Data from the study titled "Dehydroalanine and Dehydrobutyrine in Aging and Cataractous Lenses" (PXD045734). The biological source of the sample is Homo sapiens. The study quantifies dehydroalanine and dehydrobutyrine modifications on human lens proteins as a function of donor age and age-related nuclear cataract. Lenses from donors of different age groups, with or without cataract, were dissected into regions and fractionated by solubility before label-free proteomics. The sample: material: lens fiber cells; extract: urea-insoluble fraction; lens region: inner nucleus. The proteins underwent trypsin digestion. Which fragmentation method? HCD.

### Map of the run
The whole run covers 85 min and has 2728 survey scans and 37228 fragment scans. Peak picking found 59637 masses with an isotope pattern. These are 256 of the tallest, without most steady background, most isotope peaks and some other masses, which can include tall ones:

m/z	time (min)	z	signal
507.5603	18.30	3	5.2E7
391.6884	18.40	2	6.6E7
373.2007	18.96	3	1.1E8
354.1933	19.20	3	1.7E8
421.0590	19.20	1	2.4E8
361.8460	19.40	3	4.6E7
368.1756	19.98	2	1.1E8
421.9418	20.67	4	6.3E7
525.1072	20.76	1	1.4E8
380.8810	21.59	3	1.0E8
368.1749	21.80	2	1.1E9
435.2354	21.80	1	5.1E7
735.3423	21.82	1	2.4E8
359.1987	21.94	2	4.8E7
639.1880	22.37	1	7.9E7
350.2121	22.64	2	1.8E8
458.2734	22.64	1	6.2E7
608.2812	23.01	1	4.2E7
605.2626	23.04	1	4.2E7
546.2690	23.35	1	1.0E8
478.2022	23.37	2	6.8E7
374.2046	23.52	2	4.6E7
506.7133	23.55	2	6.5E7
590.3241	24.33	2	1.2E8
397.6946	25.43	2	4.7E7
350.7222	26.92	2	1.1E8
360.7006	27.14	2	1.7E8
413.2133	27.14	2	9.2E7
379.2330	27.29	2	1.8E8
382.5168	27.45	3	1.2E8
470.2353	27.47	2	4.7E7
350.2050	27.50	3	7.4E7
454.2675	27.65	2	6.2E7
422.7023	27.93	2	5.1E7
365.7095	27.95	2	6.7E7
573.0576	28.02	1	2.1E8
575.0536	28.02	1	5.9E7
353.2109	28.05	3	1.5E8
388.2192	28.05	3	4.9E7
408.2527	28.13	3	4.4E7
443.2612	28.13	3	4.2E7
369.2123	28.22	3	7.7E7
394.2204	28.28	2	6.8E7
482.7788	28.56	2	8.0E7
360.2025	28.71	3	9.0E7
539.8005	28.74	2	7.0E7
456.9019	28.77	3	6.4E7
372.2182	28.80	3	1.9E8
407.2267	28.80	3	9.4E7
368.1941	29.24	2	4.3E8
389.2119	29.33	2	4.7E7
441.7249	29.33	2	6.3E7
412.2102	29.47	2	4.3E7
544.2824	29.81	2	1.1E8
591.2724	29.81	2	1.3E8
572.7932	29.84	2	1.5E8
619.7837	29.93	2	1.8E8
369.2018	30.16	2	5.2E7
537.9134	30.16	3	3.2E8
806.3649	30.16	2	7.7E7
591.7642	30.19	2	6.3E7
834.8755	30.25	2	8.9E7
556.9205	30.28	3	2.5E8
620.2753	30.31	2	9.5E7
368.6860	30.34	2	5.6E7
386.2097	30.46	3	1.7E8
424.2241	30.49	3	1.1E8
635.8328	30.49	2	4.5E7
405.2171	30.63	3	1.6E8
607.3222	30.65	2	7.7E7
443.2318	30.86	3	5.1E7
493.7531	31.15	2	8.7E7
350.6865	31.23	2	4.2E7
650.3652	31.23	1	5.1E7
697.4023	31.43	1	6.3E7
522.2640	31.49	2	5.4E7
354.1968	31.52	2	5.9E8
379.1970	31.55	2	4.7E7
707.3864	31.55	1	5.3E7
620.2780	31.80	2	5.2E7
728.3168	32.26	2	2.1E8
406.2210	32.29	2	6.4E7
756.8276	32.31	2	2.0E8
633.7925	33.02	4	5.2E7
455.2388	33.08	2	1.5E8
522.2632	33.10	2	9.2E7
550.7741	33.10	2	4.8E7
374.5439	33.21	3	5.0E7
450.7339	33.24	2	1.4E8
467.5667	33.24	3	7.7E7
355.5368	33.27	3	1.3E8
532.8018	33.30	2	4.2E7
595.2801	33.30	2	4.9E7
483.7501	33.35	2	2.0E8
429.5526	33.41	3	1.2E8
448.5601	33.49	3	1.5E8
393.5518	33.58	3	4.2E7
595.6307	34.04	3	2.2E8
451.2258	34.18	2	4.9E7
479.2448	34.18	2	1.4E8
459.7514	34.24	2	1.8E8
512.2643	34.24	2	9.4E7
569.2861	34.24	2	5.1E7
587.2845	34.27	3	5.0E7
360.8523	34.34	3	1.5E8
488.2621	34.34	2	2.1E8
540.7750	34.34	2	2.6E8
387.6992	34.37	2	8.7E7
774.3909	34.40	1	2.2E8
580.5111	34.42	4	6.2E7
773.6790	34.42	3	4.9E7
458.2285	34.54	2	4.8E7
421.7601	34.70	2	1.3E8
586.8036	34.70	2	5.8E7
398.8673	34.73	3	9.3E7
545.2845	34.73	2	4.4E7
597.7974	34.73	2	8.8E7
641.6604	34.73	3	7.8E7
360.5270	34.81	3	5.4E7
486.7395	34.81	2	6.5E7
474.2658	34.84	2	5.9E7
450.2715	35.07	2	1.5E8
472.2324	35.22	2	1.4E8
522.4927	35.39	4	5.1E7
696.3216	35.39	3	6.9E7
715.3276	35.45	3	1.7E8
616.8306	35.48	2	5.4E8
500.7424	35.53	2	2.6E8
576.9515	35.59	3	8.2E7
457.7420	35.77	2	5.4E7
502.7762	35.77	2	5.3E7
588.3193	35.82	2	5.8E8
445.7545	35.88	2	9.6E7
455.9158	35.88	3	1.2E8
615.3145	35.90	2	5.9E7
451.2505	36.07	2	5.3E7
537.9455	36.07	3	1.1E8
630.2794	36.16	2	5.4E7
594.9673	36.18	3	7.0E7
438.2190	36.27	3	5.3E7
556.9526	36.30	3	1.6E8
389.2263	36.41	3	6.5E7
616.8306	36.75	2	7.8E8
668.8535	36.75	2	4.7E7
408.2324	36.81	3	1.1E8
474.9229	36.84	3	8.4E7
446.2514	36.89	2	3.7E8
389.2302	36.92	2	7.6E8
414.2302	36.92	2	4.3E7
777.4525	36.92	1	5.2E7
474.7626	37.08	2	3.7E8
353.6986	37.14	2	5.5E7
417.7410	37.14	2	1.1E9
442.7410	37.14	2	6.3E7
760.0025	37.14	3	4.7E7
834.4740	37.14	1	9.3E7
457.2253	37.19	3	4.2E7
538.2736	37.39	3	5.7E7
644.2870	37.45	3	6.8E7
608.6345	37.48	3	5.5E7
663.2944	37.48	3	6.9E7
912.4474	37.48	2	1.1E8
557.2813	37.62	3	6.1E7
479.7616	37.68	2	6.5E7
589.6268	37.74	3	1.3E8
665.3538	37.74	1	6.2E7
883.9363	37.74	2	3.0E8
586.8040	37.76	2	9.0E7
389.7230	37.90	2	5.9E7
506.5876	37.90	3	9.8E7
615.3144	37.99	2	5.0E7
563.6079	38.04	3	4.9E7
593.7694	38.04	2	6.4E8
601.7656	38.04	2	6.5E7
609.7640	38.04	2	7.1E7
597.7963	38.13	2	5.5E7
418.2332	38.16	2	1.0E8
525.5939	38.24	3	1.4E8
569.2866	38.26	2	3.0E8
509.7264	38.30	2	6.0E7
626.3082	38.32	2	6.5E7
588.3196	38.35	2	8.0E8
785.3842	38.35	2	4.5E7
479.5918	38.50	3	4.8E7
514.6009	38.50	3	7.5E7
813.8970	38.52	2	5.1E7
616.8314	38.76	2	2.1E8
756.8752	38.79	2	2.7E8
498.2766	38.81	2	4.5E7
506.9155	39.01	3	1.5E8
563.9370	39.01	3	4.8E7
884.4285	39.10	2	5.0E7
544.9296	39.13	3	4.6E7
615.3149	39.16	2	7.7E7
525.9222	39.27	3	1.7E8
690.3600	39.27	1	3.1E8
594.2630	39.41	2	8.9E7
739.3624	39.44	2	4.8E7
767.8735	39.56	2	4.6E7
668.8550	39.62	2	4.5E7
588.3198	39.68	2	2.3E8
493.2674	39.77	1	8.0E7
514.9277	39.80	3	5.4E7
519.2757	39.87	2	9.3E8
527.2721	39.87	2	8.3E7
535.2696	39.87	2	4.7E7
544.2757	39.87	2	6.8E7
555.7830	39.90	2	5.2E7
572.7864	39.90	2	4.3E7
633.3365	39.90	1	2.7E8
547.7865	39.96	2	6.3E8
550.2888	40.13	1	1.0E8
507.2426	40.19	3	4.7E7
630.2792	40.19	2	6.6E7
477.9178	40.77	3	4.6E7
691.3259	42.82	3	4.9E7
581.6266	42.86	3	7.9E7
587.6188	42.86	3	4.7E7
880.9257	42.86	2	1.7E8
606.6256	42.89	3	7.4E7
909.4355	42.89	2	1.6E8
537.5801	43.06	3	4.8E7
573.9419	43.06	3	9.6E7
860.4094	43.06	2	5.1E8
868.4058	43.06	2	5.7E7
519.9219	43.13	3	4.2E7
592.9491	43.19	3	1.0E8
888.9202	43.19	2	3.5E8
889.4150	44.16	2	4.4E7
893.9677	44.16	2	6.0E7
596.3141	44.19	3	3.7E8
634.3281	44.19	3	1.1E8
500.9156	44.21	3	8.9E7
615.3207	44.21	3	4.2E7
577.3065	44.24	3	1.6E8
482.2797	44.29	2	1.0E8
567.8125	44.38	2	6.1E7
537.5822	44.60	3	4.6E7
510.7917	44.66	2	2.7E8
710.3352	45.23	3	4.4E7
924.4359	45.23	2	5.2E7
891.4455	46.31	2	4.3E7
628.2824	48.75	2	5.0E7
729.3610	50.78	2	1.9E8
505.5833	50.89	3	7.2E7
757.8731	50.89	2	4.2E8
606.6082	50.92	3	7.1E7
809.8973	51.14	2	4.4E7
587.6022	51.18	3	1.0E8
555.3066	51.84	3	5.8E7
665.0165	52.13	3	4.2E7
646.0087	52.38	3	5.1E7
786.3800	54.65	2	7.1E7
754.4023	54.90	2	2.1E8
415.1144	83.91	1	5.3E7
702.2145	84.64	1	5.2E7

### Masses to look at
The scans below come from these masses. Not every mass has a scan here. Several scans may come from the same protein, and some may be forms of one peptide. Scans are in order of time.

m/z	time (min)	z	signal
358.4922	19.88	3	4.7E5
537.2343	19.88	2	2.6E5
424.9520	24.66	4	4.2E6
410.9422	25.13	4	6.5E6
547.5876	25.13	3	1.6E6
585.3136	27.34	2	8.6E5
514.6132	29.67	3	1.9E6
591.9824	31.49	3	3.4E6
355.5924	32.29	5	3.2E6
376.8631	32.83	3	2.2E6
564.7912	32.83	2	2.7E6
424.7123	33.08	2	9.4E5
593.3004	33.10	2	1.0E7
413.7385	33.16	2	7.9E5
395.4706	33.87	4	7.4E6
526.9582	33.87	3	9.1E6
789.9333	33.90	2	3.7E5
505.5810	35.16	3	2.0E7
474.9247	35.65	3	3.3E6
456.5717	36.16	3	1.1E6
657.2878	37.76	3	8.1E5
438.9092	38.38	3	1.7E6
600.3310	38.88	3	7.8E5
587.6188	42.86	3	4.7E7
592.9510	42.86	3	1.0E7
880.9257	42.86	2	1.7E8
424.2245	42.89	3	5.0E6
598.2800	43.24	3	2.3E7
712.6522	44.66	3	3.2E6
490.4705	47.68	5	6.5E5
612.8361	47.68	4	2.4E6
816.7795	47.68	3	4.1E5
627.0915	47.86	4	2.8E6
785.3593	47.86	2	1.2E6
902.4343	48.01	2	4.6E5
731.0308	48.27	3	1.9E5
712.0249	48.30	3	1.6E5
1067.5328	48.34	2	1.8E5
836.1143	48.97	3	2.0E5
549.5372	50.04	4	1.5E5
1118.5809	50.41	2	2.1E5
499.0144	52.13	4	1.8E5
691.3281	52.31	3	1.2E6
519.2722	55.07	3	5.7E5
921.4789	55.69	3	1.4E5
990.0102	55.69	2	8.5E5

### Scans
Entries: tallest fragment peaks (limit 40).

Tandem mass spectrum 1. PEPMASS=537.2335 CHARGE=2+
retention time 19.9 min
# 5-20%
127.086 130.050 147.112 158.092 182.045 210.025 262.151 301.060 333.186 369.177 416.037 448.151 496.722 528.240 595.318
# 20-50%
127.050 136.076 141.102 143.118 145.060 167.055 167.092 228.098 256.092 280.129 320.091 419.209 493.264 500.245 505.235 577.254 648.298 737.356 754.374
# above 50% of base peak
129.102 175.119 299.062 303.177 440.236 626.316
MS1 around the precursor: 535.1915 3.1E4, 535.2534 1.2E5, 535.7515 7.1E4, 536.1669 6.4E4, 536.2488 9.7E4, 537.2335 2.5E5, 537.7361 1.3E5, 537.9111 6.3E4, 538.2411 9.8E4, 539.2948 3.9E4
Fragment annotation:
a1 145.060
y1-NH3 158.092
y1 175.119
b2-CH4SO 256.092
y2 303.177
b2 320.091
y5-NH3^2+ 369.177
y3 440.236
b3 448.151
precursor-CH4SO^2+ 505.235
y4 626.316
y5 754.374
Interpretation: [+57.0215]-DM[+15.9949]QWHQR
Estimated confidence: high
Close rivals: nothing close
Protein: Beta-crystallin B2 (CRYBB2, P43320)

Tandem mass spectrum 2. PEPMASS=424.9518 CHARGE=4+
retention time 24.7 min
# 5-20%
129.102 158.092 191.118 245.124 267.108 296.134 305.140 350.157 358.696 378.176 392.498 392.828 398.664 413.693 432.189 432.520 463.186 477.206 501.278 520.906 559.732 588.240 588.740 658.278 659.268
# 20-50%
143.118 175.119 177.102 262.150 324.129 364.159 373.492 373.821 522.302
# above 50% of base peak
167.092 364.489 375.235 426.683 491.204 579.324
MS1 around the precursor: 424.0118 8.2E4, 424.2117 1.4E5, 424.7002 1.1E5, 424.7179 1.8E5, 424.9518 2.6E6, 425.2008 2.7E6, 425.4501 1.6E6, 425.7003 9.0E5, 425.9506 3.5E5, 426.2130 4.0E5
Fragment annotation:
y1-NH3 158.092
a1 167.092
y1 175.119
y2-NH3 245.124
y2 262.150
int EH 267.108
a2 296.134
b4^2+ 305.140
b2 324.129
y6^2+ 358.696
b8^3+ 373.492
y3 375.235
b9^3+ 392.498
b9^3+ 13C 392.828
b6^2+ 426.683
b7^2+ 491.204
y4 522.302
b8^2+ 559.732
y5 579.324
b9^2+ 588.240
b9^2+ 13C 588.740
Interpretation: [+57.0215]-HEERQDEHGFISR
Estimated confidence: low
Close rivals: H[+57.0215]EERQDEHGFISR (very low); HE[+57.0215]ERQDEHGFISR (very low)
Same sequence; the site is what is uncertain.
Protein: Alpha-crystallin B chain (CRYAB, P02511), if the peptide is right

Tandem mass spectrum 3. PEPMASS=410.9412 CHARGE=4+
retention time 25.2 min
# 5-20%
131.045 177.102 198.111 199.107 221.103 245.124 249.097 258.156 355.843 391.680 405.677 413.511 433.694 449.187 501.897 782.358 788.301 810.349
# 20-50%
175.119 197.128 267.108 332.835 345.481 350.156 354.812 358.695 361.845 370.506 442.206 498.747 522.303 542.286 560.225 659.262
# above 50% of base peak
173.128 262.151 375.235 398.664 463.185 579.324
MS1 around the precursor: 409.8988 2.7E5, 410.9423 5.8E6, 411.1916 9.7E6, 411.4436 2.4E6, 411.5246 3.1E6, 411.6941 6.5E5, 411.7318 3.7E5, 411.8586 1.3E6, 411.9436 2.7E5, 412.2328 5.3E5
Fragment annotation:
y1 175.119
y2-NH3 245.124
b2-H2O 249.097
y2 262.151
b2 267.108
b8^3+ 354.812
y6^2+ 358.695
y3 375.235
b6^2+ 398.664
b7^2+ 463.185
y12^3+ 501.897
y4 522.303
b9^2+ 560.225
y5 579.324
Interpretation: HEERQ[+0.9840]DEHGFISR
Estimated confidence: high
Close rivals: nothing close
Protein: Alpha-crystallin B chain (CRYAB, P02511)

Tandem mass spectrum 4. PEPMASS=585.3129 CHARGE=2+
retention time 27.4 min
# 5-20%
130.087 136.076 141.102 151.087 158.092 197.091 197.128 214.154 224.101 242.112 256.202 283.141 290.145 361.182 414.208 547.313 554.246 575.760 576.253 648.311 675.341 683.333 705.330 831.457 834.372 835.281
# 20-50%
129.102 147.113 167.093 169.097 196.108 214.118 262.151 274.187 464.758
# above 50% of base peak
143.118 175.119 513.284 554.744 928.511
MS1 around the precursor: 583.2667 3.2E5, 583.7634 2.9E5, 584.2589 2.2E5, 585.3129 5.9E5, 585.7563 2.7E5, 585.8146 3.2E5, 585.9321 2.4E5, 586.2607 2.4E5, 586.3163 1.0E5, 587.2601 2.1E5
Fragment annotation:
y1-H2O 129.102
y1-NH3 130.087
y1 147.113
a2 214.118
b2-H2O 224.101
b2 242.112
int PGQ 283.141
y9^2+ 464.758
y10^2+ 513.284
y5 547.313
y8 831.457
y9 928.511
Interpretation: [+57.0215]-SPPGQVTEAVK
Estimated confidence: high
Close rivals: nothing close
Protein: Aldo-keto reductase family 1 member B1 (AKR1B1, P15121)

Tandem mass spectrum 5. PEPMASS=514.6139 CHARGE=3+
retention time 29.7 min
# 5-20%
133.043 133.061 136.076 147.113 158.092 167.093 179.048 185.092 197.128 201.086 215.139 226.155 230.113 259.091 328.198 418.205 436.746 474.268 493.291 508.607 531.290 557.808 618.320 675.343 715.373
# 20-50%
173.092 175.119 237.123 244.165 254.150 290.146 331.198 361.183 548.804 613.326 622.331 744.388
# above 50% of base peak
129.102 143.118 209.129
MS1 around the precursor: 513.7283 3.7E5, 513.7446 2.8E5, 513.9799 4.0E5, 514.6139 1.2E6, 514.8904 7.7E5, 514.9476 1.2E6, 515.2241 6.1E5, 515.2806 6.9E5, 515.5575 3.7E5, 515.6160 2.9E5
Fragment annotation:
y1-H2O 129.102
y1 147.113
a1 158.092
y2-H2O 226.155
y2 244.165
y3 331.198
y8^2+ 436.746
y9^2+ 493.291
precursor-H2O^3+ 508.607
y10-H2O^2+ 548.804
y10^2+ 557.808
y11-H2O^2+ 613.326
y11^2+ 622.331
y7 744.388
Interpretation: [+57.0215]-QIEELKGQEVSPK
Estimated confidence: moderate
Close rivals: nothing close
Protein: Ubiquitin carboxyl-terminal hydrolase isozyme L1 (UCHL1, P09936), if the peptide is right

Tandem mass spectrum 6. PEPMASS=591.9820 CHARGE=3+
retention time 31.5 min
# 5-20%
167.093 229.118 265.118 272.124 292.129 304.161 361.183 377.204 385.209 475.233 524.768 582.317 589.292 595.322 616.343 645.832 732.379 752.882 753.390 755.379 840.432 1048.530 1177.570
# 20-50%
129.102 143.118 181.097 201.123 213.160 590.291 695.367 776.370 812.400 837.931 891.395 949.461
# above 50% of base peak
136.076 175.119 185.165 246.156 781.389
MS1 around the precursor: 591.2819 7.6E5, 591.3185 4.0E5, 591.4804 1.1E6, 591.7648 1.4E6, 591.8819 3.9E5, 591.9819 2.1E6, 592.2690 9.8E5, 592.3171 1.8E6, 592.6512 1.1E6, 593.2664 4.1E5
Fragment annotation:
y1 175.119
a2 185.165
int EV-CO 201.123
b2 213.160
int EV 229.118
int GDV 272.124
y2 304.161
b4 385.209
y7^2+ 475.233
y8^2+ 524.768
y9^2+ 589.292
y10^2+ 645.832
y11^2+ 695.367
y12^2+ 752.882
y12^2+ 13C 753.390
y5 755.379
y13^2+ 781.389
y6 812.400
y14^2+ 837.931
y7 949.461
y8 1048.530
y9 1177.570
Interpretation: VLGDVIEVHGKH[+57.0215]EER
Estimated confidence: very low
Close rivals: VLGDVIEVHGKHEE[+57.0215]R (very low); VLGDVIEVHGKHE[+57.0215]ER (very low); VLGDVIEVH[+57.0215]GKHEER (very low)
Same sequence; the site is what is uncertain.
Protein: Alpha-crystallin B chain (CRYAB, P02511), if the peptide is right

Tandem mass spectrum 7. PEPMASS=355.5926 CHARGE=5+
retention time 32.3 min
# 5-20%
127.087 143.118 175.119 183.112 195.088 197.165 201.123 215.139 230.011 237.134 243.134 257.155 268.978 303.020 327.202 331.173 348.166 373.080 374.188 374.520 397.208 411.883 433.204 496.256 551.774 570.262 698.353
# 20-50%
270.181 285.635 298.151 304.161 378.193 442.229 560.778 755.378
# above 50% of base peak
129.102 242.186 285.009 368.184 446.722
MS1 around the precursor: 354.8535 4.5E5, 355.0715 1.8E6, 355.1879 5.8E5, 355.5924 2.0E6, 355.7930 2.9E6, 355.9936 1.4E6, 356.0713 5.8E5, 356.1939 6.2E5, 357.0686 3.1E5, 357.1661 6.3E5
Fragment annotation:
a1 129.102
y1 175.119
int HG 195.088
int IE-CO 215.139
int VH 237.134
a2 242.186
int IE 243.134
b2 270.181
y4^2+ 285.635
y7^3+ 298.151
y2 304.161
b3 327.202
y8^3+ 331.173
y9^3+ 374.188
y9^3+ 13C 374.520
y6^2+ 378.193
y10^3+ 411.883
y3 433.204
b4 442.229
y7^2+ 446.722
y8^2+ 496.256
y9-H2O^2+ 551.774
y9^2+ 560.778
y4 570.262
y5 698.353
y6 755.378
Interpretation: [+57.0215]-VLGDVIEVHGKHEER
Estimated confidence: moderate
Close rivals: nothing close
Protein: Alpha-crystallin B chain (CRYAB, P02511), if the peptide is right

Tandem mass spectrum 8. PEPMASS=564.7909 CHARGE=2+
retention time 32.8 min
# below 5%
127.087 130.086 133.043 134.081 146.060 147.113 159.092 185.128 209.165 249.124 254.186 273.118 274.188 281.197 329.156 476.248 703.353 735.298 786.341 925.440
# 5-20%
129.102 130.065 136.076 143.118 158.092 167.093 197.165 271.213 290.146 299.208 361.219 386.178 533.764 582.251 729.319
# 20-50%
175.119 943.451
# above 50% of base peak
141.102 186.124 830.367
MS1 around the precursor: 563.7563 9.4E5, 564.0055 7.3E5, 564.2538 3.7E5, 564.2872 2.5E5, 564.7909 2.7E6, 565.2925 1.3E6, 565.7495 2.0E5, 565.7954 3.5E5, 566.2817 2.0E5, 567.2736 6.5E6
Fragment annotation:
immonium Y 136.076
y1-NH3 158.092
y1 175.119
b2 186.124
int TF 249.124
a3 271.213
y2-NH3 273.118
b3-H2O 281.197
y2 290.146
b3 299.208
y4 582.251
y5 729.319
y6 830.367
y7-H2O 925.440
y7 943.451
Interpretation: GKITFYEDR
Estimated confidence: very high
Close rivals: nothing close
Protein: Gamma-crystallin C (CRYGC, P07315) (or a close relative)

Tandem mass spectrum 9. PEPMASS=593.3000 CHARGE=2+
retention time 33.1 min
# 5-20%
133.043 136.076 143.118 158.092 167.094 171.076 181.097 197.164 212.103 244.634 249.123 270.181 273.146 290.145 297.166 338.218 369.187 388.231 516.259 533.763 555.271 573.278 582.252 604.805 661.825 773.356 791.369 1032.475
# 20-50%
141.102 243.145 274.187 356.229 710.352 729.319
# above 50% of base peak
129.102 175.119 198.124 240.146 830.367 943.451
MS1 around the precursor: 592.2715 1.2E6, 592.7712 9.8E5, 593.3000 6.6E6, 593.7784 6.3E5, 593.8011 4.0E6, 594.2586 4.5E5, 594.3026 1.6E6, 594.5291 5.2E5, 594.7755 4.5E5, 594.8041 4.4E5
Compared with scan 8, this peptide measures about 57.02 Da heavier. Shared peaks include that scan's y1, y2, y4, y5, y6 and y7. Moved by the same mass: scan 8's b2 to 243.145, b3 to 356.229.
Fragment annotation:
immonium Y 136.076
y1-NH3 158.092
y1 175.119
b2 243.145
int TF 249.123
y2 290.145
b3-H2O 338.218
b3 356.229
y4 582.252
y5 729.319
y6 830.367
y7 943.451
Interpretation: [+57.0215]-GKITFYEDR
Estimated confidence: low
Close rivals: GK[+57.0215]ITFYEDR (very low)
Same sequence; the site is what is uncertain.
Protein: Gamma-crystallin C (CRYGC, P07315) (or a close relative), if the peptide is right

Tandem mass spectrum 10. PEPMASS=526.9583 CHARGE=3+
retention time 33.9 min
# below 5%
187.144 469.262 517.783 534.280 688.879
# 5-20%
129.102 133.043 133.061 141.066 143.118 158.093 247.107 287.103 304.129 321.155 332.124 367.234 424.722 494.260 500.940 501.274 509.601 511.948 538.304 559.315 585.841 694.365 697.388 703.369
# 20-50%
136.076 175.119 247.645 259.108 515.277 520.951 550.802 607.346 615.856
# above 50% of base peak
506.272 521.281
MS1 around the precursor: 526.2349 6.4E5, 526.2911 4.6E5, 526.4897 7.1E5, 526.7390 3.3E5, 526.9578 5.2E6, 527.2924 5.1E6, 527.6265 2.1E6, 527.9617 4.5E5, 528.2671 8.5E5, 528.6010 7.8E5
Fragment annotation:
immonium Y 136.076
a1 158.093
y1 175.119
y3^2+ 247.645
a2 321.155
b2-NH3 332.124
y6^2+ 424.722
y7-NH3^2+ 494.260
precursor-H2O^3+ 520.951
precursor-NH3^3+ 521.281
b8-H2O^2+ 534.280
y8-NH3^2+ 550.802
y8^2+ 559.315
y9-NH3^2+ 607.346
y9^2+ 615.856
y10-NH3^2+ 688.879
b10-NH3^2+ 694.365
y10^2+ 697.388
Interpretation: [+57.0215]-QYLLRPQEYRR
Estimated confidence: high
Close rivals: nothing close
Protein: Gamma-crystallin C (CRYGC, P07315)

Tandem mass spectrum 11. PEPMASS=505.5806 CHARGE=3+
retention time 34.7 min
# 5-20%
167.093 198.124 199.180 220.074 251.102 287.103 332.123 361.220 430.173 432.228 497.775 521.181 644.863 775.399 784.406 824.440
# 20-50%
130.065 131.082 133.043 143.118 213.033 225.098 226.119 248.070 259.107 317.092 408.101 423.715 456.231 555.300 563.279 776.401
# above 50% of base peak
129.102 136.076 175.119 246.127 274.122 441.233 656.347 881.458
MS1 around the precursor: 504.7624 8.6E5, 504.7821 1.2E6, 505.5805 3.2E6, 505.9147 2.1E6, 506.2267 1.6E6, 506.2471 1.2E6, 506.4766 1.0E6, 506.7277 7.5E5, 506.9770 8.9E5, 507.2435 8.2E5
Fragment annotation:
immonium C(cam) 133.043
y1 175.119
a2 220.074
b2 248.070
b3 408.101
y7-H2O^2+ 432.228
y7^2+ 441.233
y3 456.231
y8^2+ 497.775
b4 521.181
y4 555.300
y5 656.347
y6 784.406
y7 881.458
Interpretation: SC[+57.0215]C[+57.0215]LIPQTVSH[+57.0215]R
Estimated confidence: moderate
Close rivals: nothing close
Protein: Gamma-crystallin C (CRYGC, P07315), if the peptide is right

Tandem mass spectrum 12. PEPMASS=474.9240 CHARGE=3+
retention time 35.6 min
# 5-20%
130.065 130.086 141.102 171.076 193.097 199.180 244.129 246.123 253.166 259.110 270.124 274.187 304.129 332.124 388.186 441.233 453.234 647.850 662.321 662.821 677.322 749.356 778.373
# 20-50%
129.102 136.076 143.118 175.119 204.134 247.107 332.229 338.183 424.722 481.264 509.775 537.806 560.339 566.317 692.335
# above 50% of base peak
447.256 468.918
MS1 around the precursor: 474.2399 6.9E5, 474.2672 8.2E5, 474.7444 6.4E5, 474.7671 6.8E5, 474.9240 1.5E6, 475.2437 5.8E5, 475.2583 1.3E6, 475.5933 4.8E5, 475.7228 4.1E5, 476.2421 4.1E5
Fragment annotation:
immonium Y 136.076
y1 175.119
y2 338.183
b3-NH3 388.186
y6^2+ 453.234
precursor-H2O^3+ 468.918
y7^2+ 509.775
y8^2+ 566.317
y9^2+ 647.850
y5 749.356
Interpretation: QYLLRPQE[+57.0215]YR
Estimated confidence: low
Close rivals: [+57.0215]-QYLLRPQEYR (very low)
Same sequence; the site is what is uncertain.
Protein: Gamma-crystallin C (CRYGC, P07315), if the peptide is right

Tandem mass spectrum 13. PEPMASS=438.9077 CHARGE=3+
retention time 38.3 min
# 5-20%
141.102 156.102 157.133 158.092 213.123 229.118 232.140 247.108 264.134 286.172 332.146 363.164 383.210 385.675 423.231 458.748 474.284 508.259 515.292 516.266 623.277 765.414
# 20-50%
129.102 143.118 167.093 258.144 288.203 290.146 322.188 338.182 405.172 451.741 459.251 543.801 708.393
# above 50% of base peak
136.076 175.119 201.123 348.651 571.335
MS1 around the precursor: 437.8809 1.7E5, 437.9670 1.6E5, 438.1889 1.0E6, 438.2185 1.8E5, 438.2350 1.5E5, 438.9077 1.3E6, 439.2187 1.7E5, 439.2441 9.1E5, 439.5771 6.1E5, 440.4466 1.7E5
Fragment annotation:
y1-NH3 158.092
y1 175.119
a2 201.123
b2 229.118
y4^2+ 286.172
y2 288.203
int AIH 322.188
y5^2+ 383.210
y6^2+ 451.741
y3 474.284
int AIHH[+57.0215] 516.266
y8^2+ 543.801
y4 571.335
y5 765.414
Interpretation: DIAIHH[+57.0215]PWIR
Estimated confidence: moderate
Close rivals: DIAIH[+57.0215]HPWIR (very low)
Same sequence; the site is what is uncertain.
Protein: Alpha-crystallin B chain (CRYAB, P02511), if the peptide is right

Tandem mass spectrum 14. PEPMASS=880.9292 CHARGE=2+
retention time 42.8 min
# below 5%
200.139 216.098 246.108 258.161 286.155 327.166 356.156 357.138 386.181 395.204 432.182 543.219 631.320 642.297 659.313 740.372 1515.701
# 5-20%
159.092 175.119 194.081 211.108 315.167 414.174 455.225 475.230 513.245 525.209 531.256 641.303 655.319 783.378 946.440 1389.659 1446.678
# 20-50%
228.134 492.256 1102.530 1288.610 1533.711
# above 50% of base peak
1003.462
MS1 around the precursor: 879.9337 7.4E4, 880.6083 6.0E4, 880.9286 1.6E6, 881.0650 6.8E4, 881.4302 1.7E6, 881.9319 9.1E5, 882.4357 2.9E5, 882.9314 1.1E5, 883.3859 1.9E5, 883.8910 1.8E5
Fragment annotation:
immonium W 159.092
y1 175.119
a2 200.139
b2-NH3 211.108
int QS 216.098
b2 228.134
int SGT 246.108
int WV-CO 258.161
int WV 286.155
b3 315.167
y3 395.204
b5-H2O 455.225
y4-NH3 475.230
y4 492.256
a6 631.320
b6-H2O 641.303
y5 655.319
b6 659.313
b7-H2O 740.372
y6 783.378
y7 946.440
y8 1003.462
y9 1102.530
y10 1288.610
y11 1389.659
y12 1446.678
y13-H2O 1515.701
y13 1533.711
Interpretation: VQSGTWVGYQYPGYR
Estimated confidence: very high
Close rivals: nothing close
Protein: Beta-crystallin B2 (CRYBB2, P43320)

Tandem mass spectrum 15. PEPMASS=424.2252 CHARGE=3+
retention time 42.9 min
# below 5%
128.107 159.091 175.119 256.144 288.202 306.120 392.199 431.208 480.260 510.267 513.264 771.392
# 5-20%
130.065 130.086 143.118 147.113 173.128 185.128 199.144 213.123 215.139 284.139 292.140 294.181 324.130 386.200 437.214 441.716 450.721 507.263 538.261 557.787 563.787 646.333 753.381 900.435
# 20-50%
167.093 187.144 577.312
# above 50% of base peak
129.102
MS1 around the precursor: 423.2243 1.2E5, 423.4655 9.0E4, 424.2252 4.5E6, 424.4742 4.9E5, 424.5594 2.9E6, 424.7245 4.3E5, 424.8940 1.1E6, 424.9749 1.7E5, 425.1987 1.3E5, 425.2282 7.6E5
Fragment annotation:
y1-H2O 129.102
y1-NH3 130.086
y1 147.113
y8-H2O^2+ 441.716
y8^2+ 450.721
y9^2+ 507.263
y6 646.333
y8 900.435
Interpretation: KEIH[+15.9949]TVPDMGK
Estimated confidence: very low
Close rivals: KEIHTVPDM[+15.9949]GK (very low)
Same sequence; the site is what is uncertain.
Protein: Serine/threonine-protein phosphatase 2A activator (PTPA, Q15257), if the peptide is right

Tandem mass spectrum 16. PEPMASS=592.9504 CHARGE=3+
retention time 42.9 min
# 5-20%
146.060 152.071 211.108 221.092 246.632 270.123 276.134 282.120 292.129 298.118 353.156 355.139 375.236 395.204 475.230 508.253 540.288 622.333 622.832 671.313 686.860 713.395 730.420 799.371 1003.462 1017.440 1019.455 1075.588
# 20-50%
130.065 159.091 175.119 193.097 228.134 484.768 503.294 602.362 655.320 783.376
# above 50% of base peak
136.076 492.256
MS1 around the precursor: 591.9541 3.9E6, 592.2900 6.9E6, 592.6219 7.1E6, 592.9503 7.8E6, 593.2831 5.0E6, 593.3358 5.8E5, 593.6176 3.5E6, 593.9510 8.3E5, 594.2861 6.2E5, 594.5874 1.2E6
Fragment annotation: none made
Interpretation: no peptide assigned

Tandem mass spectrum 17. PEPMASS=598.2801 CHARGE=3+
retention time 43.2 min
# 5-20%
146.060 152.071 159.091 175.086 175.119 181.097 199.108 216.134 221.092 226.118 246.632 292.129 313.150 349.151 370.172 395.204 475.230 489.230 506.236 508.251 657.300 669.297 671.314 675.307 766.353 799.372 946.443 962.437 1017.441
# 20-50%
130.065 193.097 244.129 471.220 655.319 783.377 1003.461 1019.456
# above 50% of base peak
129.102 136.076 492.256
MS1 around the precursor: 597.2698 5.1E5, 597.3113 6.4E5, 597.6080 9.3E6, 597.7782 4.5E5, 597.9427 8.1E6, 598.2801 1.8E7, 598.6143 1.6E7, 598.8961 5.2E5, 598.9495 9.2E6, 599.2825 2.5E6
Compared with scan 14, the neutral mass is about 31.97 Da heavier. Shared peaks include that scan's y1, y3, y4, y5, y6, y7 and y8.
Fragment annotation:
immonium Y 136.076
immonium W 159.091
y1 175.119
int GY-CO 193.097
int GY 221.092
y4^2+ 246.632
int YQ 292.129
int GYQ 349.151
y3 395.204
y4-NH3 475.230
y4 492.256
y5 655.319
y6-NH3 766.353
y6 783.377
y7 946.443
y8 1003.461
Interpretation: VQSGTW[+31.9898]VGYQYPGYR
Estimated confidence: moderate
Close rivals: nothing close
Protein: Beta-crystallin B2 (CRYBB2, P43320), if the peptide is right

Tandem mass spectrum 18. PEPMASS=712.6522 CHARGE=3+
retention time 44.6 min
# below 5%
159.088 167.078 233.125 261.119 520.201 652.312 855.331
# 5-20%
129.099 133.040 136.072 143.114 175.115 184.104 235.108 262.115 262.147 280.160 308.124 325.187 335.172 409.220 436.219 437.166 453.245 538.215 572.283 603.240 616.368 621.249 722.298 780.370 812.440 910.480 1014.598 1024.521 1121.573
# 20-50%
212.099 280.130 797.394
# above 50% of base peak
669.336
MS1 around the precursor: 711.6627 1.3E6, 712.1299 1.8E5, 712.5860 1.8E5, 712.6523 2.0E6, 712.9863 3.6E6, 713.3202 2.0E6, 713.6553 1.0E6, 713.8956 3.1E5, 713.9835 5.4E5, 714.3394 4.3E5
Fragment annotation:
int FS 235.108
a2 280.130
b2 308.124
int PNL 325.187
y5^2+ 335.172
y3 409.220
b3 437.166
int PNLQ 453.245
b4-H2O 520.201
b4 538.215
y4 572.283
b5-H2O 621.249
y5-NH3 652.312
y5 669.336
b6-H2O 722.298
y6-NH3 780.370
y6 797.394
b7 855.331
y7 910.480
y8 1024.521
y9 1121.573
Interpretation: [+57.0215]-SYETTTDC[+57.0215]PNLQPYFSR
Estimated confidence: moderate
Close rivals: nothing close
Protein: Gamma-crystallin C (CRYGC, P07315), if the peptide is right

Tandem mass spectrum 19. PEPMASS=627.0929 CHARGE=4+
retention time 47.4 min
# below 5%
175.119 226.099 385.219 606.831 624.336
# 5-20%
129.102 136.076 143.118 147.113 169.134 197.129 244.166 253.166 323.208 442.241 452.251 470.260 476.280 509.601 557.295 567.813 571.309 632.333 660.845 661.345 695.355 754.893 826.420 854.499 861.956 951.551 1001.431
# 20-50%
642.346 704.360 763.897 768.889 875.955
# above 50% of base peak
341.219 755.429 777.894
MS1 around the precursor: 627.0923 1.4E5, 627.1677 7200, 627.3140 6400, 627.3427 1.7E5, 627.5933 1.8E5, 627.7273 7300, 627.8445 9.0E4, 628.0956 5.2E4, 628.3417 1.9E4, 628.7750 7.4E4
Fragment annotation:
y1-H2O 129.102
y1 147.113
int PV-CO 169.134
int PV 197.129
y2 244.166
b2-NH3 253.166
y3-H2O 323.208
y3 341.219
b3 385.219
y4-H2O 452.251
y4 470.260
y9^2+ 476.280
b8^2+ 567.813
y5 571.309
b9^2+ 632.333
y6 642.346
b10^2+ 660.845
b10^2+ 13C 661.345
b11-H2O^2+ 695.355
b11^2+ 704.360
y7 755.429
b12-H2O^2+ 768.889
b12^2+ 777.894
b13^2+ 826.420
y8 854.499
b14^2+ 875.955
y9 951.551
Interpretation: LRDKQWH[+57.0215]LEGSFPVLATEPPK
Estimated confidence: low
Close rivals: [+57.0215]-LRDKQWHLEGSFPVLATEPPK (very low); LRD[+57.0215]KQWHLEGSFPVLATEPPK (very low); LRDK[+57.0215]QWHLEGSFPVLATEPPK (very low)
Same sequence; the site is what is uncertain.
Protein: Beta-crystallin B1 (CRYBB1, P53674), if the peptide is right

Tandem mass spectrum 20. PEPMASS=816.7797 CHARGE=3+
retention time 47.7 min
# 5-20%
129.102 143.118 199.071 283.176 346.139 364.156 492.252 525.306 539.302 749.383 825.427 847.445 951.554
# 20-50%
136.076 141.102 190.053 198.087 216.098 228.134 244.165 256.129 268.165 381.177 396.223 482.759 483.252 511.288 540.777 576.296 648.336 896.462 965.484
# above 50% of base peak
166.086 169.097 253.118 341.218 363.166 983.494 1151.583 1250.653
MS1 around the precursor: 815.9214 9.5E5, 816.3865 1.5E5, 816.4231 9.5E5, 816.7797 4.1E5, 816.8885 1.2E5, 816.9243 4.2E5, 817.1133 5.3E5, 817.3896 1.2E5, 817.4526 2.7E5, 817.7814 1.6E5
Fragment annotation:
y1-H2O 129.102
y2 244.165
y3 341.218
b7^2+ 482.759
b8^2+ 539.302
b12^2+ 749.383
b14^2+ 847.445
y9 951.554
Interpretation: LRDKQWHLEGSFPVLATEPPK
Estimated confidence: high
Close rivals: nothing close
Protein: Beta-crystallin B1 (CRYBB1, P53674)

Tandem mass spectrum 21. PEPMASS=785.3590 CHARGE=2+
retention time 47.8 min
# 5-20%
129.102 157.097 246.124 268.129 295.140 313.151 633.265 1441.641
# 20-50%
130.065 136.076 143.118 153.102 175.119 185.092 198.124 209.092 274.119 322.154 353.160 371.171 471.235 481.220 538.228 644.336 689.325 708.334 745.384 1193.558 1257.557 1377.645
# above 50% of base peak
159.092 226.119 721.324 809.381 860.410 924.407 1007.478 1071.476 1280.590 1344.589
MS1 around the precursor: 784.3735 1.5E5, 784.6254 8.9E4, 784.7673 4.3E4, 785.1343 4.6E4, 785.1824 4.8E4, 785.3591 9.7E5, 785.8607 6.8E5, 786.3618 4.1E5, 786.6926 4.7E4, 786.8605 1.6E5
Fragment annotation:
int PS-CO 157.097
immonium W 159.092
y1 175.119
int PS 185.092
a2 198.124
b2 226.119
int SW-CO 246.124
int SW 274.119
b3-H2O 295.140
b3 313.151
y2 322.154
int PSW-H2O 353.160
int PSW 371.171
b4-H2O 481.220
y4 538.228
int PSWFD 633.265
y6-CH4SO 644.336
y12-CH4SO^2+ 689.325
y6 708.334
y12^2+ 721.324
y7-CH4SO 745.384
y7 809.381
y8-CH4SO 860.410
y8 924.407
y9-CH4SO 1007.478
y9 1071.476
y10-CH4SO 1193.558
y10 1257.557
y11-CH4SO 1280.590
y11 1344.589
y12-CH4SO 1377.645
y12 1441.641
Interpretation: [+57.0215]-APSWFDTGLSEM[+15.9949]R
Estimated confidence: moderate
Close rivals: nothing close
Protein: Alpha-crystallin B chain (CRYAB, P02511), if the peptide is right

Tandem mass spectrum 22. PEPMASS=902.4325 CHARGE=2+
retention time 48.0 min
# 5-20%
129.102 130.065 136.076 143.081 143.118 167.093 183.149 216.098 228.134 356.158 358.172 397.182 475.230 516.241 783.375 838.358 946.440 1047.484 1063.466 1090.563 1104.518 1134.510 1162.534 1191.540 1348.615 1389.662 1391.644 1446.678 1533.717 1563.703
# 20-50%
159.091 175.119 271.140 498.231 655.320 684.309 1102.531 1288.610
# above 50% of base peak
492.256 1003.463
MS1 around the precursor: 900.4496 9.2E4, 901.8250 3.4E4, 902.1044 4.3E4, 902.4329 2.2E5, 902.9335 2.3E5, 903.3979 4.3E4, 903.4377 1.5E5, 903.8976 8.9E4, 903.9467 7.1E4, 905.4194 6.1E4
Against scan 14, this peptide measures about 43.01 Da heavier. The peaks in common include that scan's y6, y7, y8, y9, y10, y11, y12 and y13. Moved by the same mass: scan 14's b2 to 271.140, b3 to 358.172.
Fragment annotation:
immonium Y 136.076
b1 143.081
immonium W 159.091
y1 175.119
int QS 216.098
b2 271.140
b3 358.172
b4-H2O 397.182
y4-NH3 475.230
y4 492.256
b5-H2O 498.231
b5 516.241
y5 655.320
b6-H2O 684.309
y6 783.375
y7 946.440
y8 1003.463
y9 1102.531
y10 1288.610
y11 1389.662
b12-H2O 1391.644
y12 1446.678
y13 1533.717
Interpretation: [+43.0058]-VQSGTWVGYQYPGYR
Estimated confidence: high
Close rivals: nothing close
Protein: Beta-crystallin B2 (CRYBB2, P43320)

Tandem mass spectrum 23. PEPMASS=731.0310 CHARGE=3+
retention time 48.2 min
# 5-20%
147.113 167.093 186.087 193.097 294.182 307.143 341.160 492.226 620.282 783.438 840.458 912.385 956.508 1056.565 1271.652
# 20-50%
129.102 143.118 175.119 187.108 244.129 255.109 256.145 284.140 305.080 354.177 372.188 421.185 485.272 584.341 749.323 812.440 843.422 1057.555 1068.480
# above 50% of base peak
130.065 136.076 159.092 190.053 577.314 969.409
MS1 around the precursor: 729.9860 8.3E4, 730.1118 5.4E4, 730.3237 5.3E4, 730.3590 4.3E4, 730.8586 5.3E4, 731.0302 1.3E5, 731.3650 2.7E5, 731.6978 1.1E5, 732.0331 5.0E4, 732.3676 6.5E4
Fragment annotation:
y1-H2O 129.102
immonium Y 136.076
y1 147.113
immonium W 159.092
b2 186.087
int SV 187.108
int GSV 244.129
b3-H2O 255.109
int PW-CO 256.145
int PW 284.140
y2 307.143
int GPW 341.160
b4-H2O 354.177
b4 372.188
y3 421.185
b5 485.272
y4 492.226
b6 584.341
y5 620.282
y6 749.323
b8 783.438
b9 840.458
y7 912.385
y8 969.409
y9 1068.480
Interpretation: [+57.0215]-AGSVLVQAGPWVGYEQANC[+57.0215]K
Estimated confidence: moderate
Close rivals: nothing close
Protein: Beta-crystallin B2 (CRYBB2, P43320), if the peptide is right

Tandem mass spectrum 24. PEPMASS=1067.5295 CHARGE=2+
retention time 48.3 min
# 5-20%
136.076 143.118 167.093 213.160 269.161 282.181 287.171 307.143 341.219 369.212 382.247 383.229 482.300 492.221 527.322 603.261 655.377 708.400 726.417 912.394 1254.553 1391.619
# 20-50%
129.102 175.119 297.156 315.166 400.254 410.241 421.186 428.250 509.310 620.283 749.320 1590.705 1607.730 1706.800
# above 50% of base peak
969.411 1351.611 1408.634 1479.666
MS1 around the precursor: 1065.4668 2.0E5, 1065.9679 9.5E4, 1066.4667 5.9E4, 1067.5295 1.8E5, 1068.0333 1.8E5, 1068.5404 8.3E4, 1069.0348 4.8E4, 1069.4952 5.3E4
Fragment annotation:
y1-H2O 129.102
immonium Y 136.076
int VL 213.160
a4 287.171
b4-H2O 297.156
y2 307.143
b4 315.166
int LVQ 341.219
a5 400.254
b5-H2O 410.241
y3 421.186
b5 428.250
y4 492.221
b6-H2O 509.310
b6 527.322
y5-NH3 603.261
y5 620.283
b7 655.377
b8-H2O 708.400
b8 726.417
y6 749.320
y7 912.394
y8 969.411
y10 1254.553
y11 1351.611
y12-NH3 1391.619
y12 1408.634
y13 1479.666
y14-NH3 1590.705
y14 1607.730
y15 1706.800
Interpretation: AGSVLVQAGPWVGYEQANC[+57.0215]K
Estimated confidence: very high
Close rivals: nothing close
Protein: Beta-crystallin B2 (CRYBB2, P43320)

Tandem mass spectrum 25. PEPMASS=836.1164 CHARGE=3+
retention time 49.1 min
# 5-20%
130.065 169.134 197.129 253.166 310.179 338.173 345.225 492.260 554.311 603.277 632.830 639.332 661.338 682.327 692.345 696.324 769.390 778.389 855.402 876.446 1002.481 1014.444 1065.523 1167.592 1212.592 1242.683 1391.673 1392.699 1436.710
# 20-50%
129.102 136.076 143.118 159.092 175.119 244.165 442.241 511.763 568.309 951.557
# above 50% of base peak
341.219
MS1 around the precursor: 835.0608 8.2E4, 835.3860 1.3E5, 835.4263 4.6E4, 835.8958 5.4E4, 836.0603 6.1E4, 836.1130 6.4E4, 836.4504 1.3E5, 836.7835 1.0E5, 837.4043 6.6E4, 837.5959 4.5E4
Fragment annotation:
y1-H2O 129.102
immonium W 159.092
int PV-CO 169.134
int PV 197.129
y2 244.165
b2-NH3 253.166
y3 341.219
b7^2+ 511.763
b8^2+ 568.309
b9^2+ 632.830
b10^2+ 661.338
b12-H2O^2+ 769.390
b12^2+ 778.389
b14^2+ 876.446
y9 951.557
y12 1242.683
b11-NH3 1391.673
Interpretation: LRDK[+58.0055]QWHLEGSFPVLATEPPK
Estimated confidence: very low
Close rivals: nothing close
Protein: Beta-crystallin B1 (CRYBB1, P53674), if the peptide is right

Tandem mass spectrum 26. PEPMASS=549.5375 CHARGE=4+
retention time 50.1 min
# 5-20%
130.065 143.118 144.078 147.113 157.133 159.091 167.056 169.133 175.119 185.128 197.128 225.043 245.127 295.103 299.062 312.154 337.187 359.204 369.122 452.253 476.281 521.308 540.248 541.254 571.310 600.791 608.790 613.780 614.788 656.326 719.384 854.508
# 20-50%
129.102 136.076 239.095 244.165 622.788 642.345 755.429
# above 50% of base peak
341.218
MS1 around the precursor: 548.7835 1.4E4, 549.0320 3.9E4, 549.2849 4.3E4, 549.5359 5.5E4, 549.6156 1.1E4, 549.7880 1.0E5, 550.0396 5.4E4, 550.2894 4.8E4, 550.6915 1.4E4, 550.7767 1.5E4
Fragment annotation:
y1-H2O 129.102
y1 147.113
int LA-CO 157.133
immonium W 159.091
int PV-CO 169.133
int LA 185.128
int PV 197.128
y2 244.165
int FP 245.127
y3 341.218
y4-H2O 452.253
y9^2+ 476.281
y5 571.310
b10-H2O^2+ 613.780
b10^2+ 622.788
y6 642.345
y7 755.429
Interpretation: DKQWH[+15.9949]LEGSFPVLATEPPK
Estimated confidence: very low
Close rivals: DKQW[+15.9949]HLEGSFPVLATEPPK (very low); DKQWHLEGSFP[+15.9949]VLATEPPK (very low)
Same sequence; the site is what is uncertain.
Protein: Beta-crystallin B1 (CRYBB1, P53674), if the peptide is right

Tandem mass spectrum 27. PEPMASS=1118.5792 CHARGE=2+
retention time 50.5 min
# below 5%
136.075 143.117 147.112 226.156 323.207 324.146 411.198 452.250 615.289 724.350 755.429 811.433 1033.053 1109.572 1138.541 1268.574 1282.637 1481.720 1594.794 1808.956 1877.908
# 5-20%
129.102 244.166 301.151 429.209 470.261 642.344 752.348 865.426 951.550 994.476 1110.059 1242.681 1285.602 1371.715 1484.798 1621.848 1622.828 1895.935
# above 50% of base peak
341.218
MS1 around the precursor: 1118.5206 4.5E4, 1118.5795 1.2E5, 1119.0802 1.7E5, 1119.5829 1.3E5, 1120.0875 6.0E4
Against scan 20, the neutral mass is about 212.17 Da lighter. Shared peaks include that scan's y2, y3 and y9.
Fragment annotation:
y1-H2O 129.102
y1 147.112
y2-H2O 226.156
y2 244.166
b2 301.151
y3-H2O 323.207
int WH 324.146
y3 341.218
b3-H2O 411.198
b3 429.209
y4-H2O 452.250
y4 470.261
b4 615.289
y6 642.344
a5 724.350
b5 752.348
y7 755.429
y15^2+ 811.433
b6 865.426
y9 951.550
b7 994.476
precursor-H2O^2+ 1109.572
precursor-NH3^2+ 1110.059
y12 1242.681
b10-NH3 1268.574
b10 1285.602
y13 1371.715
b12 1481.720
y14 1484.798
b13 1594.794
y15 1621.848
b16-H2O 1877.908
b16 1895.935
Interpretation: [+57.0215]-DKQWHLEGSFPVLATEPPK
Estimated confidence: moderate
Close rivals: D[+57.0215]KQWHLEGSFPVLATEPPK (very low); DK[+57.0215]QWHLEGSFPVLATEPPK (very low)
Same sequence; the site is what is uncertain.
Protein: Beta-crystallin B1 (CRYBB1, P53674), if the peptide is right

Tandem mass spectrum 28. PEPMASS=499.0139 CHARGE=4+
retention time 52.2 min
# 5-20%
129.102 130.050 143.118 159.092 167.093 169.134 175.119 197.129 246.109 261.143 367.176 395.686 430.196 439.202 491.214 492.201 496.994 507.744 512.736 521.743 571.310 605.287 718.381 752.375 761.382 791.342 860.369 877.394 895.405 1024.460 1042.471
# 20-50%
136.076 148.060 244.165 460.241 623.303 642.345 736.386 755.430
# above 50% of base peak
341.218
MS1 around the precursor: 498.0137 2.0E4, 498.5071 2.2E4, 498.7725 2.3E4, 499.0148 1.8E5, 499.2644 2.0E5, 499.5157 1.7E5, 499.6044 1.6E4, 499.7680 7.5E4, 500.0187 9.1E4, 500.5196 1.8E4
Fragment annotation:
y1-H2O 129.102
immonium W 159.092
int PV-CO 169.134
int PV 197.129
y2 244.165
b3-H2O^2+ 246.109
y3 341.218
b5-H2O^2+ 367.176
b6-H2O^2+ 395.686
b7-H2O^2+ 439.202
b3-H2O 491.214
b3-NH3 492.201
b8-H2O^2+ 512.736
b8^2+ 521.743
y5 571.310
b4-NH3 605.287
y6 642.345
y7 755.430
b6-NH3 791.342
b7-H2O 877.394
b7 895.405
b8-H2O 1024.460
b8 1042.471
Interpretation: QWH[+57.0215]LEGSFPVLATEPPK
Estimated confidence: very low
Close rivals: [+57.0215]-QWHLEGSFPVLATEPPK (very low)
Same sequence; the site is what is uncertain.
Protein: Beta-crystallin B1 (CRYBB1, P53674), if the peptide is right

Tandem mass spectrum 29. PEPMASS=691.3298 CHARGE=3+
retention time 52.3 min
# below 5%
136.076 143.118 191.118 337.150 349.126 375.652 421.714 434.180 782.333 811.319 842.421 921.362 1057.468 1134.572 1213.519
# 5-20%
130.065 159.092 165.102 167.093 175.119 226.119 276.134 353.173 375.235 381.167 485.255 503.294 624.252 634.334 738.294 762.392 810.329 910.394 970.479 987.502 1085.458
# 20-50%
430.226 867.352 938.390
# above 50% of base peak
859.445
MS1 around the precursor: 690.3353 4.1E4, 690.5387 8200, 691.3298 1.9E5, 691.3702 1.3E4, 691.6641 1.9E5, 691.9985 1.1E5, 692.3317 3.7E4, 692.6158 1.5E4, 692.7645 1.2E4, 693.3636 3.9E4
Fragment annotation:
immonium W 159.092
a1 167.093
y1 175.119
int QP 226.119
int FQ 276.134
a2 353.173
y3 375.235
b2 381.167
y7-NH3^2+ 421.714
y7^2+ 430.226
b6^2+ 434.180
y8-H2O^2+ 485.255
y4 503.294
b4 624.252
y5 634.334
y6 762.392
a5 782.333
b5 810.329
y7-NH3 842.421
y7 859.445
b6 867.352
a7 910.394
b7-NH3 921.362
b7 938.390
y8-NH3 970.479
y8 987.502
a8 1057.468
b8 1085.458
y9 1134.572
b9 1213.519
Interpretation: H[+57.0215]WNEWGAFQPQMQSLR
Estimated confidence: low
Close rivals: [+57.0215]-HWNEWGAFQPQMQSLR (very low)
Same sequence; the site is what is uncertain.
Protein: Beta-crystallin B1 (CRYBB1, P53674), if the peptide is right

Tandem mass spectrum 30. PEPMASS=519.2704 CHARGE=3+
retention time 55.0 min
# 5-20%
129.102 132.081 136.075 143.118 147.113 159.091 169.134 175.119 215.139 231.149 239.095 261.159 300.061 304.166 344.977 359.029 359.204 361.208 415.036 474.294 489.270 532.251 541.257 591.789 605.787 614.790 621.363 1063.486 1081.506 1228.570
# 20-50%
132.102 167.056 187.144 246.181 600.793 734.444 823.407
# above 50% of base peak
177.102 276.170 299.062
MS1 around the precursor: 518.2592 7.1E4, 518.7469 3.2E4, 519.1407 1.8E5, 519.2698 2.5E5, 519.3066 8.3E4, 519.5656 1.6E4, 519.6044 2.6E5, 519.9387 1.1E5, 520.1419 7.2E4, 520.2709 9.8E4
Fragment annotation:
y1 132.102
immonium W 159.091
b9-H2O^2+ 532.251
b9^2+ 541.257
b10-H2O^2+ 605.787
b10^2+ 614.790
b9-H2O 1063.486
b9 1081.506
b10 1228.570
Interpretation: DKQWHLEGSFPVL
Estimated confidence: low
Close rivals: nothing close
Protein: Beta-crystallin B1 (CRYBB1, P53674), if the peptide is right

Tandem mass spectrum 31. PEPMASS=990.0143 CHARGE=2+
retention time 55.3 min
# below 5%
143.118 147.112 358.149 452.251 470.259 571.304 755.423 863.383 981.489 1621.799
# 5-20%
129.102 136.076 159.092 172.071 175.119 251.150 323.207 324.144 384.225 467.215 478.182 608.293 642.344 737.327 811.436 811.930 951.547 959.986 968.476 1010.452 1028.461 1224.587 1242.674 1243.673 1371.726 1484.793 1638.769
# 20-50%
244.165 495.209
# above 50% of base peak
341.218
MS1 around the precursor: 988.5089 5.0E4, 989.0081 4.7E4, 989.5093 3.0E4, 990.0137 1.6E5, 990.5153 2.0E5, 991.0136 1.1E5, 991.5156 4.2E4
Against scan 20, the neutral mass is about 469.30 Da lighter. Recurring here: that scan's y2, y3 and y9.
Fragment annotation:
y1-H2O 129.102
y1 147.112
immonium W 159.092
b1 172.071
y2 244.165
int HL 251.150
y3-H2O 323.207
int WH 324.144
y3 341.218
b2 358.149
y4-H2O 452.251
a3 467.215
y4 470.259
b3-NH3 478.182
b3 495.209
y5 571.304
b4 608.293
y6 642.344
b5 737.327
y7 755.423
y15^2+ 811.436
b7-H2O 863.383
y9 951.547
precursor-NH3^2+ 981.489
b8-H2O 1010.452
b8 1028.461
b10 1224.587
y12 1242.674
y12 13C 1243.673
y13 1371.726
y14 1484.793
b14 1638.769
Interpretation: [+43.0058]-QWHLEGSFPVLATEPPK
Estimated confidence: high
Close rivals: nothing close
Protein: Beta-crystallin B1 (CRYBB1, P53674)

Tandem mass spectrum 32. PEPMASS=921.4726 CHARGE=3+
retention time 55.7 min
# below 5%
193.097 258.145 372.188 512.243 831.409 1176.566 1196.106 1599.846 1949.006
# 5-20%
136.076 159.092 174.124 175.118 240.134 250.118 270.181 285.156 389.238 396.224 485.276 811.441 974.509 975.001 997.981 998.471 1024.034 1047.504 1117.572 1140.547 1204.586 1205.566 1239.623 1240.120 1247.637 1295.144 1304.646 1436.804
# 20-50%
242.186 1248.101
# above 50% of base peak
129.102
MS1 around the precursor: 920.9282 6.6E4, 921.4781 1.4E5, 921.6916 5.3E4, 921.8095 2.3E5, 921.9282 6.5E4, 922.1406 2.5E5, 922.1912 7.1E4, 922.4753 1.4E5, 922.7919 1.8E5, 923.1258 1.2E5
Fragment annotation:
a1 129.102
immonium Y 136.076
immonium W 159.092
y2-H2O 258.145
b2 285.156
b3 372.188
y3 389.238
b5-H2O 512.243
y16^2+ 974.509
y17^2+ 1024.034
y20^2+ 1196.106
y21^2+ 1239.623
y21^2+ 13C 1240.120
y22-NH3^2+ 1295.144
y13 1599.846
Interpretation: [+57.0215]-VQSGTWVGYQYPGYRGLQYLLEK
Estimated confidence: very low
Close rivals: nothing close
Protein: Beta-crystallin B2 (CRYBB2, P43320), if the peptide is right

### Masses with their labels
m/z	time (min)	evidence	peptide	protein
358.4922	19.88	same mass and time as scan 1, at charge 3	[+57.0215]-DM[+15.9949]QWHQR	CRYBB2
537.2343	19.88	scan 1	[+57.0215]-DM[+15.9949]QWHQR	CRYBB2
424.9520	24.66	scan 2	[+57.0215]-HEERQDEHGFISR (only a guess)	CRYAB, if the peptide is right
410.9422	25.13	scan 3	HEERQ[+0.9840]DEHGFISR	CRYAB
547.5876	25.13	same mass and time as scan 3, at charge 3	HEERQ[+0.9840]DEHGFISR	CRYAB
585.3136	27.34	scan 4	[+57.0215]-SPPGQVTEAVK	AKR1B1
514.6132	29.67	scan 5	[+57.0215]-QIEELKGQEVSPK (uncertain)	UCHL1, if the peptide is right
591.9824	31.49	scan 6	VLGDVIEVHGKH[+57.0215]EER (only a guess)	CRYAB, if the peptide is right
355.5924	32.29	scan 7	[+57.0215]-VLGDVIEVHGKHEER (uncertain)	CRYAB, if the peptide is right
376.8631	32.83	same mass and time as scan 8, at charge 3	GKITFYEDR	CRYGC (or a close relative)
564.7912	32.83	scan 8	GKITFYEDR	CRYGC (or a close relative)
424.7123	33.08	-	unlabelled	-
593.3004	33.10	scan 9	[+57.0215]-GKITFYEDR (uncertain)	CRYGC (or a close relative), if the peptide is right
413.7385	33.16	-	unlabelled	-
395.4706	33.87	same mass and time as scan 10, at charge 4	[+57.0215]-QYLLRPQEYRR	CRYGC
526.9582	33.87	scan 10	[+57.0215]-QYLLRPQEYRR	CRYGC
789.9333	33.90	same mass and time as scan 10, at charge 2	[+57.0215]-QYLLRPQEYRR	CRYGC
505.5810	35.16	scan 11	SC[+57.0215]C[+57.0215]LIPQTVSH[+57.0215]R (uncertain)	CRYGC, if the peptide is right
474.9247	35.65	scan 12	QYLLRPQE[+57.0215]YR (uncertain)	CRYGC, if the peptide is right
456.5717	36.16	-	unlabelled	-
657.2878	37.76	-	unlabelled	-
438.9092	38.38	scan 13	DIAIHH[+57.0215]PWIR (uncertain)	CRYAB, if the peptide is right
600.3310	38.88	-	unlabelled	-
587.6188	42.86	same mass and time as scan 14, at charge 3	VQSGTWVGYQYPGYR	CRYBB2
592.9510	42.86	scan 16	unlabelled	-
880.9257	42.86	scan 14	VQSGTWVGYQYPGYR	CRYBB2
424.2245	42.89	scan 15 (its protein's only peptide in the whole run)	KEIH[+15.9949]TVPDMGK (only a guess)	PTPA, if the peptide is right (rests on one peptide)
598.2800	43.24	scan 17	VQSGTW[+31.9898]VGYQYPGYR (uncertain)	CRYBB2, if the peptide is right
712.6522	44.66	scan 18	[+57.0215]-SYETTTDC[+57.0215]PNLQPYFSR (uncertain)	CRYGC, if the peptide is right
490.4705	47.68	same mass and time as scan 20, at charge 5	LRDKQWHLEGSFPVLATEPPK	CRYBB1
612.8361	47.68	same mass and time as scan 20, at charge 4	LRDKQWHLEGSFPVLATEPPK	CRYBB1
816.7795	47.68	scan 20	LRDKQWHLEGSFPVLATEPPK	CRYBB1
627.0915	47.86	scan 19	LRDKQWH[+57.0215]LEGSFPVLATEPPK (only a guess)	CRYBB1, if the peptide is right
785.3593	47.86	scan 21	[+57.0215]-APSWFDTGLSEM[+15.9949]R (uncertain)	CRYAB, if the peptide is right
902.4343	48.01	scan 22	[+43.0058]-VQSGTWVGYQYPGYR	CRYBB2
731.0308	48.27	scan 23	[+57.0215]-AGSVLVQAGPWVGYEQANC[+57.0215]K (uncertain)	CRYBB2, if the peptide is right
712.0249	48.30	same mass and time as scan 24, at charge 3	AGSVLVQAGPWVGYEQANC[+57.0215]K	CRYBB2
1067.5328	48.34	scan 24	AGSVLVQAGPWVGYEQANC[+57.0215]K	CRYBB2
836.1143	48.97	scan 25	LRDK[+58.0055]QWHLEGSFPVLATEPPK (only a guess)	CRYBB1, if the peptide is right
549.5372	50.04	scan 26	DKQWH[+15.9949]LEGSFPVLATEPPK (only a guess)	CRYBB1, if the peptide is right
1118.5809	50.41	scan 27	[+57.0215]-DKQWHLEGSFPVLATEPPK (uncertain)	CRYBB1, if the peptide is right
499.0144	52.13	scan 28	QWH[+57.0215]LEGSFPVLATEPPK (only a guess)	CRYBB1, if the peptide is right
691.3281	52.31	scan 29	H[+57.0215]WNEWGAFQPQMQSLR (only a guess)	CRYBB1, if the peptide is right
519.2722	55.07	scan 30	DKQWHLEGSFPVL (uncertain)	CRYBB1, if the peptide is right
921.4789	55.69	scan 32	[+57.0215]-VQSGTWVGYQYPGYRGLQYLLEK (only a guess)	CRYBB2, if the peptide is right
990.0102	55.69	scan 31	[+43.0058]-QWHLEGSFPVLATEPPK	CRYBB1

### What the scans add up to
- Scans 1, 14, 22 and 24: 3 peptides of Beta-crystallin B2 (CRYBB2, P43320). These scans cover residues 49-68, 146-160 and 192-198 of its 205 residues. Scans 17, 23 and 32 may belong here too.
- Scans 8 and 10: 2 peptides of Gamma-crystallin C (CRYGC, P07315). These scans cover residues 2-10 and 143-153 of its 174 residues. 1 of the peptides could also come from a close relative. Scans 9, 11, 12 and 18 may belong here too.
- Scans 20 and 31: 2 peptides of Beta-crystallin B1 (CRYBB1, P53674). These scans cover residues 232-252 of its 252 residues. Scans 19, 25, 26, 27, 28, 29 and 30 may belong here too.